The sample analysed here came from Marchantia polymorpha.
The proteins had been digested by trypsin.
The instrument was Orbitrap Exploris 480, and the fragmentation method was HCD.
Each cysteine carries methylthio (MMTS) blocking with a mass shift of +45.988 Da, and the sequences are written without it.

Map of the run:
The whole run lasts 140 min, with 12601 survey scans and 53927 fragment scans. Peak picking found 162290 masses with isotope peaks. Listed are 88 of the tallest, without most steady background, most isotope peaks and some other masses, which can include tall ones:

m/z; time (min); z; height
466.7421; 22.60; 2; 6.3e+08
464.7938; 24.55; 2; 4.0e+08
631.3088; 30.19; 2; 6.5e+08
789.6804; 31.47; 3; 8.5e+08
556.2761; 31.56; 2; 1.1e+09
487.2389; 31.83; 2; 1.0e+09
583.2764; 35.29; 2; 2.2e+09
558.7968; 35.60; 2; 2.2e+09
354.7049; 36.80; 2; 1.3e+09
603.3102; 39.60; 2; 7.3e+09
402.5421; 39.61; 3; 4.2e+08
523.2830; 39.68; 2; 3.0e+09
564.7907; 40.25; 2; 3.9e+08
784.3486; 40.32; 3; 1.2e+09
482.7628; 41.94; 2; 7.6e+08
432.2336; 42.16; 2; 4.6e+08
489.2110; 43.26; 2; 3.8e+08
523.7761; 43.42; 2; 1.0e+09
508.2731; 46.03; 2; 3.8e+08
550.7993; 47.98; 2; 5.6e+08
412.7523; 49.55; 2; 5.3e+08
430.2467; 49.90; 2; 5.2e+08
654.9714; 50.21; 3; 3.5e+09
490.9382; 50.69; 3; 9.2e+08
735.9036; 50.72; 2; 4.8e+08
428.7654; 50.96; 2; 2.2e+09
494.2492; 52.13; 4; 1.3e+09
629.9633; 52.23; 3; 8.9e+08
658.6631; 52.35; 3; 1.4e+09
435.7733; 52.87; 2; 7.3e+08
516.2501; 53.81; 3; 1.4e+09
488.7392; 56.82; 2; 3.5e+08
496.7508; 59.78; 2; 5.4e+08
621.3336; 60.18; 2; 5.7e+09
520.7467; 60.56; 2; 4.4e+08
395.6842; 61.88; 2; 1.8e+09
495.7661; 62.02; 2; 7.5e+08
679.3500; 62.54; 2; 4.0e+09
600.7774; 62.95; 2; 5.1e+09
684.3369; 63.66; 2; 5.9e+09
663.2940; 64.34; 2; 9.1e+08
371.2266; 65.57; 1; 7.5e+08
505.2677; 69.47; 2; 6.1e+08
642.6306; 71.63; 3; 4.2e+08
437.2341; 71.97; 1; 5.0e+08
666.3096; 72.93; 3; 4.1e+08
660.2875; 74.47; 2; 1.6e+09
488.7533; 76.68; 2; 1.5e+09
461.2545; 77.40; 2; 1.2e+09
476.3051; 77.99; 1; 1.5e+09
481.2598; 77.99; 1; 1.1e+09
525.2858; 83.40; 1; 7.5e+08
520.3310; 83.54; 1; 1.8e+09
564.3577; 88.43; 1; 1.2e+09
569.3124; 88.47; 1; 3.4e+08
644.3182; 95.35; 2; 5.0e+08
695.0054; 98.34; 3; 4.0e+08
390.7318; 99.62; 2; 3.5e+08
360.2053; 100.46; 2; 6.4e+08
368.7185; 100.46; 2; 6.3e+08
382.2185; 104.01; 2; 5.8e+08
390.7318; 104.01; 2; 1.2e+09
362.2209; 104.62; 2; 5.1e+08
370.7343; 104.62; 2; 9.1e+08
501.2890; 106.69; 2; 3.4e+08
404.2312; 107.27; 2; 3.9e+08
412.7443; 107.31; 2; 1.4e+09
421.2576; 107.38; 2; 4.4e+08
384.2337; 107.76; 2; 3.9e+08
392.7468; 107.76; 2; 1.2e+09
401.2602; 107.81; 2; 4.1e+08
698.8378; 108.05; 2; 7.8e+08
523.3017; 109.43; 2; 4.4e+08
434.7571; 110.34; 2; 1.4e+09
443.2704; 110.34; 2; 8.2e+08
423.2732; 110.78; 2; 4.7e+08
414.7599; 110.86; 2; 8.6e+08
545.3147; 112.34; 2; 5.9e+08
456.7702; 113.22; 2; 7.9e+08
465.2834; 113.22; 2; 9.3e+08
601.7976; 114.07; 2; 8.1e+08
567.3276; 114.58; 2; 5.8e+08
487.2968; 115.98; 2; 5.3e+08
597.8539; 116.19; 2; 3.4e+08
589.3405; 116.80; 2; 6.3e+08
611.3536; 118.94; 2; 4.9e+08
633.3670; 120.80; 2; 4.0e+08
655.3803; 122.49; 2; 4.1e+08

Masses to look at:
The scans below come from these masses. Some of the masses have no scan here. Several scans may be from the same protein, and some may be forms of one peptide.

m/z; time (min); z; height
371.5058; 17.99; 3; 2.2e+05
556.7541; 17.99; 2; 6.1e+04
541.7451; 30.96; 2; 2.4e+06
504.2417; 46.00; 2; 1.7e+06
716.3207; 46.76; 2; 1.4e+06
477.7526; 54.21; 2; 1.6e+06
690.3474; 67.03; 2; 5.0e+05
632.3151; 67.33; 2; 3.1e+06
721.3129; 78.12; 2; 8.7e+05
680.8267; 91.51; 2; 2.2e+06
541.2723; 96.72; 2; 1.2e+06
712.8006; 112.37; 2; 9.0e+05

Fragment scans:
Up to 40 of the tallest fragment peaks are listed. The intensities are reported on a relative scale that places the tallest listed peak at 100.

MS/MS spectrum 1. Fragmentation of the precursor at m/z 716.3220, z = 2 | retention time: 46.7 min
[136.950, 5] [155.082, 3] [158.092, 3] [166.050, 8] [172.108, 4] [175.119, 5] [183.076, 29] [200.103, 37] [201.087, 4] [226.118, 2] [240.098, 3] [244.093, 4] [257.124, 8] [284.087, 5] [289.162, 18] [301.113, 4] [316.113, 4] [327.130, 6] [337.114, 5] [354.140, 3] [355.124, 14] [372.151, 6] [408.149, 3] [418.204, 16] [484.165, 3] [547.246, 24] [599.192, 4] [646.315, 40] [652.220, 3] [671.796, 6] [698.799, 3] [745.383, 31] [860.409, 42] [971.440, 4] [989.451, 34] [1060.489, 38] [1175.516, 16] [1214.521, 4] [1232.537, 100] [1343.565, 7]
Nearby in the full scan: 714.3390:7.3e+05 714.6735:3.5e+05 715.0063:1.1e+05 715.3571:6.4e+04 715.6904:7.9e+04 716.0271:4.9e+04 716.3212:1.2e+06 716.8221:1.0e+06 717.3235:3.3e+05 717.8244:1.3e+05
Peptide matches:
  AQGDAEDVVEEGGR | confident
From: Uncharacterized protein (AXG93_1440s1200, A0A176W1X5)
Fragment ions: y1-NH3 = 158.092, a2 = 172.108, y1 = 175.119, b2-NH3 = 183.076, b2 = 200.103, int. AE = 201.087, b3-NH3 = 240.098, int. GDA = 244.093, b3 = 257.124, y3 = 289.162, int. QGD = 301.113, int. DAE = 316.113, b4-H2O = 354.140, b4-NH3 = 355.124, b4 = 372.151, y4 = 418.204, y5 = 547.246, y6 = 646.315, y13-H2O(2+) = 671.796, y7 = 745.383, y8 = 860.409, y9-H2O = 971.440, y9 = 989.451, y10 = 1060.489, y11 = 1175.516, y12-H2O = 1214.521, y12 = 1232.537, y13-NH3 = 1343.565

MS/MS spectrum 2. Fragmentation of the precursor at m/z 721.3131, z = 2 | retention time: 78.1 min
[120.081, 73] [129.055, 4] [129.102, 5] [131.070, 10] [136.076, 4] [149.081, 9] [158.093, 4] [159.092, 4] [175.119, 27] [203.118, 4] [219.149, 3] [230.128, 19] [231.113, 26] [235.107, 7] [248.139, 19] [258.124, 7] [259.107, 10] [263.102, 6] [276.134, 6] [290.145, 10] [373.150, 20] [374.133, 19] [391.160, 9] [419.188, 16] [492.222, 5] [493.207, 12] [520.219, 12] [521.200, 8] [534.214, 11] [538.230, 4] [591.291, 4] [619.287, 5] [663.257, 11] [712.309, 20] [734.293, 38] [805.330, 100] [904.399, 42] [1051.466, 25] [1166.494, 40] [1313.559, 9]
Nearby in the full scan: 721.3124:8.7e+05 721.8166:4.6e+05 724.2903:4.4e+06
Peptide matches:
  QFDFVAAEDEDR | confident
From: Uncharacterized protein (AXG93_1440s1200, A0A176W1X5)
Fragment ions: imm F = 120.081, y1-NH3 = 158.093, y1 = 175.119, int. FD-CO = 235.107, a2 = 248.139, b2-H2O = 258.124, b2-NH3 = 259.107, int. FD = 263.102, b2 = 276.134, y2 = 290.145, b3-H2O = 373.150, b3-NH3 = 374.133, b3 = 391.160, y3 = 419.188, b4-H2O = 520.219, b4-NH3 = 521.200, y4 = 534.214, b4 = 538.230, b5-H2O = 619.287, y5 = 663.257, precursor-H2O(2+) = 712.309, y6 = 734.293, y7 = 805.330, y8 = 904.399, y9 = 1051.466, y10 = 1166.494, y11 = 1313.559

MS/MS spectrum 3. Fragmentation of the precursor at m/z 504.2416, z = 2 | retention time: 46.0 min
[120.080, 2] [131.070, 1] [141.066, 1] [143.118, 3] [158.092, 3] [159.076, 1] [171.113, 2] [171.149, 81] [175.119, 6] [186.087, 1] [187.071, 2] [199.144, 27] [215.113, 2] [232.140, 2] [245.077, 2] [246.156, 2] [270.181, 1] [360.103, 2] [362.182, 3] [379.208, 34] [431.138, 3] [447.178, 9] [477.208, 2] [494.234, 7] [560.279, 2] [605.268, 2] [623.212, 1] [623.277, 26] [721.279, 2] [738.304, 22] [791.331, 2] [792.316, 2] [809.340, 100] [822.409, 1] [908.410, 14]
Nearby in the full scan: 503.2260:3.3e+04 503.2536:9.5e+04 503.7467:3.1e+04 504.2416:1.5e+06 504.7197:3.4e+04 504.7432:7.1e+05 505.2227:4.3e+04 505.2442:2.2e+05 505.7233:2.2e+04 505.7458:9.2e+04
Peptide matches:
  VVADEDFGR | confident
From: Uncharacterized protein (AXG93_1504s1120, A0A176VPR8)
Fragment ions: imm F = 120.080, int. VA-CO = 143.118, y1-NH3 = 158.092, int. AD-CO = 159.076, int. VA = 171.113, a2 = 171.149, y1 = 175.119, int. AD = 187.071, b2 = 199.144, y2-NH3 = 215.113, y2 = 232.140, int. DE = 245.077, b3 = 270.181, int. DED = 360.103, y3-NH3 = 362.182, y3 = 379.208, int. ADED = 431.138, y4-NH3 = 477.208, y4 = 494.234, y5-H2O = 605.268, y5 = 623.277, y6-NH3 = 721.279, y6 = 738.304, y7-H2O = 791.331, y7-NH3 = 792.316, y7 = 809.340, y8 = 908.410

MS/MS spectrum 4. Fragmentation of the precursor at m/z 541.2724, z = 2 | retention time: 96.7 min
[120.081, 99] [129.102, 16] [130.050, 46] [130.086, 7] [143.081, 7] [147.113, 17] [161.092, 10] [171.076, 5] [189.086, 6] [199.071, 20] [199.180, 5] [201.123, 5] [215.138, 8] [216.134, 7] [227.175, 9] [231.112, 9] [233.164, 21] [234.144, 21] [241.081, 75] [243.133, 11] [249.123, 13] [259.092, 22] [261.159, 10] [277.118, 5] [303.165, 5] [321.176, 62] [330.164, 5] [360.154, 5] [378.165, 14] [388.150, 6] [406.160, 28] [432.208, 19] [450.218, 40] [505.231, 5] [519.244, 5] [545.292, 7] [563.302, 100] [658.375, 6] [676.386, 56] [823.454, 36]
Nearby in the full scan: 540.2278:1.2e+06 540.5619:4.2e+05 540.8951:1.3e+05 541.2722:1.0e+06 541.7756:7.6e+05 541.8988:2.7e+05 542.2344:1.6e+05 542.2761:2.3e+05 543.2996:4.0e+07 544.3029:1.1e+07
Peptide matches:
  [Acetyl]-SEFILESSK | confident
From: Calcium-transporting ATPase (Mp_6g04050, A0AAF6BNC2)
Fragment ions: imm F = 120.081, y1-H2O = 129.102, b1 = 130.050, y1-NH3 = 130.086, y1 = 147.113, int. IL-CO = 199.180, int. LE-CO = 215.138, y2-H2O = 216.134, int. IL = 227.175, int. FI-CO = 233.164, y2 = 234.144, b2-H2O = 241.081, int. LE = 243.133, int. EF-CO = 249.123, b2 = 259.092, int. FI = 261.159, int. EF = 277.118, y3-H2O = 303.165, y3 = 321.176, int. LES = 330.164, a3 = 378.165, b3-H2O = 388.150, b3 = 406.160, y4-H2O = 432.208, y4 = 450.218, b4 = 519.244, y5-H2O = 545.292, y5 = 563.302, y6-H2O = 658.375, y6 = 676.386, y7 = 823.454

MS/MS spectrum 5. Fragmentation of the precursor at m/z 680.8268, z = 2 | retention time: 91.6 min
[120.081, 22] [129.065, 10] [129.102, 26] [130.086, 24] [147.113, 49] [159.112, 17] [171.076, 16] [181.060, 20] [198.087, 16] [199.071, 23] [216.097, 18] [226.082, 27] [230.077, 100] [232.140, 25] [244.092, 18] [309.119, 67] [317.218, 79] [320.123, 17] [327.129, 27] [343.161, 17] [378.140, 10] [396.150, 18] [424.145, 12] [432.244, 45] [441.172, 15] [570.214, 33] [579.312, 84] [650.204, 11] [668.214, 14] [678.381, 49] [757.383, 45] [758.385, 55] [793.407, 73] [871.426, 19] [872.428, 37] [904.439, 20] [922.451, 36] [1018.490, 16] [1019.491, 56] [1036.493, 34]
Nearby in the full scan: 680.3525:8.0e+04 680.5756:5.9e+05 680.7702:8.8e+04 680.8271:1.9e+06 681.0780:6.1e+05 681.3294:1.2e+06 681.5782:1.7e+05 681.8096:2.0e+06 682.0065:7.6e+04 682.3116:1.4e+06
Peptide matches:
  DNIFNPLAEDGR | probable
From: Uncharacterized protein (AXG93_1440s1200, A0A176W1X5)
Fragment ions: imm F = 120.081, b2 = 230.077, y2 = 232.140, b3 = 343.161, y7 = 757.383, y8 = 871.426, y9 = 1018.490

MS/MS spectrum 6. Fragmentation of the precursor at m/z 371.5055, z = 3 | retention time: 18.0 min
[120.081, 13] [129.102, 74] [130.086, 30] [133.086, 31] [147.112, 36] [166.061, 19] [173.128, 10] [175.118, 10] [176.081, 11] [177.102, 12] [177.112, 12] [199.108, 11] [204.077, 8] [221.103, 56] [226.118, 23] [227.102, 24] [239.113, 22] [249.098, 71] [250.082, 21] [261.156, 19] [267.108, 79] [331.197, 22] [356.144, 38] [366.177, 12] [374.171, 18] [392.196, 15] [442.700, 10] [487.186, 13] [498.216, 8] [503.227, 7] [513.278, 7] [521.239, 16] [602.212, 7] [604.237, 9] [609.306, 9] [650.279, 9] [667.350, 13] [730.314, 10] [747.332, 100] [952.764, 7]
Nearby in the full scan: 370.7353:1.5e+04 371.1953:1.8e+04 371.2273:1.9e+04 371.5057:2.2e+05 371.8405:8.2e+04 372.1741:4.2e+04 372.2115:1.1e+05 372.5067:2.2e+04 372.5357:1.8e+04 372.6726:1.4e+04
Peptide matches:
  VEHPEEMNK | confident
From: Uncharacterized protein (AXG93_1504s1120, A0A176VPR8)
Fragment ions: y1-H2O = 129.102, y1-NH3 = 130.086, y1 = 147.112, y2 = 261.156, int. PEE = 356.144, b3 = 366.177, y6(2+) = 374.171, y3 = 392.196, y7(2+) = 442.700, int. PEEM = 487.186, y8-H2O(2+) = 498.216, y4-H2O = 503.227, y4 = 521.239, y5 = 650.279, y6 = 747.332

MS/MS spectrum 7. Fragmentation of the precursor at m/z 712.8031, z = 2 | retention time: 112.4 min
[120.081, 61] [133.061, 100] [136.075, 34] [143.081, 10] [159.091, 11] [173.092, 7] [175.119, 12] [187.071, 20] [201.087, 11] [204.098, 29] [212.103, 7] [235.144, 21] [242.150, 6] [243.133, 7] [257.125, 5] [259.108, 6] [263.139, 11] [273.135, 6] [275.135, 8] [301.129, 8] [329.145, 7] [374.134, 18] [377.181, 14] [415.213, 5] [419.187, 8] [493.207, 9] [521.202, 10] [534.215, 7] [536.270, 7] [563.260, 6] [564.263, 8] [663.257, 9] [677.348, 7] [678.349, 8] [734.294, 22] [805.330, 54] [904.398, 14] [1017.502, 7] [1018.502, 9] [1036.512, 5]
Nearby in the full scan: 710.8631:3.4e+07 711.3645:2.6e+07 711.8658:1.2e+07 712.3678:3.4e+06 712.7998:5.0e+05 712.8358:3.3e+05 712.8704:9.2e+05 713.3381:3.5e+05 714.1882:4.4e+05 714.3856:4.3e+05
Compared with scan 2, the neutral mass is about 17.02 Da lighter. Recurring here: scan 2's y1, y3, y4, y5, y6, y7 and y8. Shifted by that mass: that scan's b2 to 259.108, b3 to 374.134, b4 to 521.202.
Peptide matches:
  [Gln->pyro-Glu]-QFDFVAAEDEDR | confident
From: Uncharacterized protein (AXG93_1440s1200, A0A176W1X5)
Fragment ions: imm F = 120.081, y1 = 175.119, int. VAA = 242.150, b2 = 259.108, b3 = 374.134, y3 = 419.187, a4 = 493.207, b4 = 521.202, y4 = 534.215, y5 = 663.257, y6 = 734.294, y7 = 805.330, y8 = 904.398

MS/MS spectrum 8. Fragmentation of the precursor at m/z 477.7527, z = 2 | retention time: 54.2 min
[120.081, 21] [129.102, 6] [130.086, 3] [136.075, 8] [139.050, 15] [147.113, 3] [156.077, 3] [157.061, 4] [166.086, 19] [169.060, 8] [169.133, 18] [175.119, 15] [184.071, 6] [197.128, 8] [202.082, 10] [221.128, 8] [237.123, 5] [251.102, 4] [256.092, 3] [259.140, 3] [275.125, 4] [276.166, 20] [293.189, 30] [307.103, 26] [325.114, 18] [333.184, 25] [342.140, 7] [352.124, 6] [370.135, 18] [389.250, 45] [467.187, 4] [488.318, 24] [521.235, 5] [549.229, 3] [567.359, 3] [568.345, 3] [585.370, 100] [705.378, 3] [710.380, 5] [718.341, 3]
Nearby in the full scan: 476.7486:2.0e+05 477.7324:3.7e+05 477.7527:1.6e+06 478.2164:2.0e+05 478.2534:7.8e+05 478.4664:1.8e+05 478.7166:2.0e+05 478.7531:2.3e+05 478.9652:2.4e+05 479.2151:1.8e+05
Peptide matches:
  [Gln->pyro-Glu]-QGSNPVLTR | confident
From: Uncharacterized protein (AXG93_1440s1200, A0A176W1X5)
Fragment ions: b2 = 169.060, int. PV-CO = 169.133, y1 = 175.119, int. SN-H2O = 184.071, int. PV = 197.128, int. SN = 202.082, b3 = 256.092, y2-NH3 = 259.140, y2 = 276.166, y5(2+) = 293.189, a4 = 342.140, b4-H2O = 352.124, b4 = 370.135, y3 = 389.250, b5 = 467.187, y4 = 488.318, b6-NH3 = 549.229, y5-H2O = 567.359, y5-NH3 = 568.345, y5 = 585.370

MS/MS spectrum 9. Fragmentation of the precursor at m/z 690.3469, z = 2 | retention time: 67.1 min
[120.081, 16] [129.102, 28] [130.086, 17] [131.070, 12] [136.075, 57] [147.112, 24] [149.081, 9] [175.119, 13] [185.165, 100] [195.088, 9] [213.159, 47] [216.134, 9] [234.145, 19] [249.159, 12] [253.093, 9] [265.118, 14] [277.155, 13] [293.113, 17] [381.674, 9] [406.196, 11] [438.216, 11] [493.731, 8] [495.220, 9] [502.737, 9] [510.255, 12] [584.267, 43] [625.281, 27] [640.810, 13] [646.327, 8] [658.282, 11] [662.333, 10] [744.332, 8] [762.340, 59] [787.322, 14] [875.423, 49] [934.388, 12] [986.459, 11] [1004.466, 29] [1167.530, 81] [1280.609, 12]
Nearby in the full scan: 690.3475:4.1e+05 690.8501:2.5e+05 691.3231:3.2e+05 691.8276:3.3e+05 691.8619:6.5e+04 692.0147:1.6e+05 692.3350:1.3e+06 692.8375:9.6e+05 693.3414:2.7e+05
Peptide matches:
  VLYELHDEFSK | confident
From: Uncharacterized protein (AXG93_1440s1200, A0A176W1X5)
Fragment ions: imm F = 120.081, y1-H2O = 129.102, y1-NH3 = 130.086, imm Y = 136.075, y1 = 147.112, a2 = 185.165, b2 = 213.159, y2-H2O = 216.134, y2 = 234.145, int. LY-CO = 249.159, int. HD = 253.093, int. YE-CO = 265.118, int. LY = 277.155, int. YE = 293.113, y6(2+) = 381.674, int. LYE = 406.196, y7(2+) = 438.216, y8-H2O(2+) = 493.731, int. ELHD = 495.220, y8(2+) = 502.737, y4 = 510.255, y9(2+) = 584.267, y5 = 625.281, y10(2+) = 640.810, y6-H2O = 744.332, y6 = 762.340, y7 = 875.423, y8-H2O = 986.459, y8 = 1004.466, y9 = 1167.530, y10 = 1280.609

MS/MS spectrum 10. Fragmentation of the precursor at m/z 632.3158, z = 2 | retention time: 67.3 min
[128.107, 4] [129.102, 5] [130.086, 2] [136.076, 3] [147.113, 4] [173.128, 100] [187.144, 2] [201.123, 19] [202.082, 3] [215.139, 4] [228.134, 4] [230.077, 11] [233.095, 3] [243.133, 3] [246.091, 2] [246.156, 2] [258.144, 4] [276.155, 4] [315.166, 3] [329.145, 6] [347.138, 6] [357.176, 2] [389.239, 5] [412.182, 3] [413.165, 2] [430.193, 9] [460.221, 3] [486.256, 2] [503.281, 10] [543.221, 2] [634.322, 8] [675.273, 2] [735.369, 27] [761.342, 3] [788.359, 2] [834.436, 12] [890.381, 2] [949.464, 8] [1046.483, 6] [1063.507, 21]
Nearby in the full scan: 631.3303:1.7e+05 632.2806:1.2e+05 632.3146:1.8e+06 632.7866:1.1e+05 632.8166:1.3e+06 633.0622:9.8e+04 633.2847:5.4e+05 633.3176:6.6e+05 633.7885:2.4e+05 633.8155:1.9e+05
Peptide matches:
  SINDVTMNLEK | confident
From: Uncharacterized protein (AXG93_1440s1200, A0A176W1X5)
Fragment ions: y1-H2O = 129.102, y1-NH3 = 130.086, y1 = 147.113, a2 = 173.128, b2 = 201.123, int. ND-CO = 202.082, int. LE-CO = 215.139, int. IN = 228.134, int. ND = 230.077, int. TM = 233.095, int. LE = 243.133, int. MN = 246.091, y2-H2O = 258.144, y2 = 276.155, b3 = 315.166, int. NDV = 329.145, int. TMN = 347.138, int. NLE = 357.176, y3 = 389.239, b4-H2O = 412.182, b4-NH3 = 413.165, b4 = 430.193, int. TMNL = 460.221, y4-NH3 = 486.256, y4 = 503.281, y5 = 634.322, y6 = 735.369, b7 = 761.342, y7 = 834.436, y8 = 949.464, y9-NH3 = 1046.483, y9 = 1063.507

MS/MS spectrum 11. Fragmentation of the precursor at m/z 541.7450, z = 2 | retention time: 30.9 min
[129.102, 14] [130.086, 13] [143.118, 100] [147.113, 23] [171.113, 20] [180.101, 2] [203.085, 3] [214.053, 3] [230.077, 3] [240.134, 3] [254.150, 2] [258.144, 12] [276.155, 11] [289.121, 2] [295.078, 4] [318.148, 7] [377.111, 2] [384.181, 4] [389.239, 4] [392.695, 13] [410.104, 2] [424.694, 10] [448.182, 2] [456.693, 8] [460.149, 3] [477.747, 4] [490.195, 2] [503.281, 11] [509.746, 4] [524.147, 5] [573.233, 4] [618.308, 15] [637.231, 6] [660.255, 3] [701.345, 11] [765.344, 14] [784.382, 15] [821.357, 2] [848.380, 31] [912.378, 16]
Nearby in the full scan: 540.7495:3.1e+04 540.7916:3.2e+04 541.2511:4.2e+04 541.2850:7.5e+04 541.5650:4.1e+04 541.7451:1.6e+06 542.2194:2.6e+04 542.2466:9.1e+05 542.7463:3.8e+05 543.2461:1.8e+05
Peptide matches:
  GIM[Oxidation]M[Oxidation]DNIEK | confident
From: Uncharacterized protein (AXG93_1504s1120, A0A176VPR8)
Fragment ions: y1-H2O = 129.102, y1-NH3 = 130.086, a2 = 143.118, y1 = 147.113, b2 = 171.113, int. DN = 230.077, b3-CH4SO = 254.150, y2-H2O = 258.144, y2 = 276.155, int. M[Oxidation]M[Oxidation] = 295.078, b3 = 318.148, int. M[Oxidation]DN = 377.111, y3 = 389.239, int. M[Oxidation]M[Oxidation]D = 410.104, y7-CH4SO(2+) = 424.694, y7-NH3(2+) = 448.182, y7(2+) = 456.693, int. M[Oxidation]DNI = 490.195, y4 = 503.281, precursor-CH4SO(2+) = 509.746, int. M[Oxidation]M[Oxidation]DN = 524.147, y5 = 618.308, y6-CH4SO = 701.345, y6 = 765.344, y7-CH4SO = 848.380, y7 = 912.378

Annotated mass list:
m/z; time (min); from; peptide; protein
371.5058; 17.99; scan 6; VEHPEEMNK; Uncharacterized protein (A0A176VPR8)
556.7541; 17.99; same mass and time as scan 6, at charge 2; VEHPEEMNK; Uncharacterized protein (A0A176VPR8)
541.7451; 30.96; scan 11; GIM[Oxidation]M[Oxidation]DNIEK; Uncharacterized protein (A0A176VPR8)
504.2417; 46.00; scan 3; VVADEDFGR; Uncharacterized protein (A0A176VPR8)
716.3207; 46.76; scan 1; AQGDAEDVVEEGGR; Uncharacterized protein (A0A176W1X5)
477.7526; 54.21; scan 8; [Gln->pyro-Glu]-QGSNPVLTR; Uncharacterized protein (A0A176W1X5)
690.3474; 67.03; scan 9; VLYELHDEFSK; Uncharacterized protein (A0A176W1X5)
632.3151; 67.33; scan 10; SINDVTMNLEK; Uncharacterized protein (A0A176W1X5)
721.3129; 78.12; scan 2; QFDFVAAEDEDR; Uncharacterized protein (A0A176W1X5)
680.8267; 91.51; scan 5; DNIFNPLAEDGR; Uncharacterized protein (A0A176W1X5)
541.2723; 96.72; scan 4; [Acetyl]-SEFILESSK; Calcium-transporting ATPase (A0AAF6BNC2)
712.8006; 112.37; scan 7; [Gln->pyro-Glu]-QFDFVAAEDEDR; Uncharacterized protein (A0A176W1X5)

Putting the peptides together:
- Scans 1, 2, 5, 7, 8, 9 and 10: 6 peptides of Uncharacterized protein (AXG93_1440s1200, A0A176W1X5). These scans cover residues 48-56, 249-260, 308-318, 347-360 and 502-524 of its 681 residues.
- Scans 3, 6 and 11: 3 peptides of Uncharacterized protein (AXG93_1504s1120, A0A176VPR8). These scans cover residues 200-208, 271-279 and 292-300 of its 369 residues.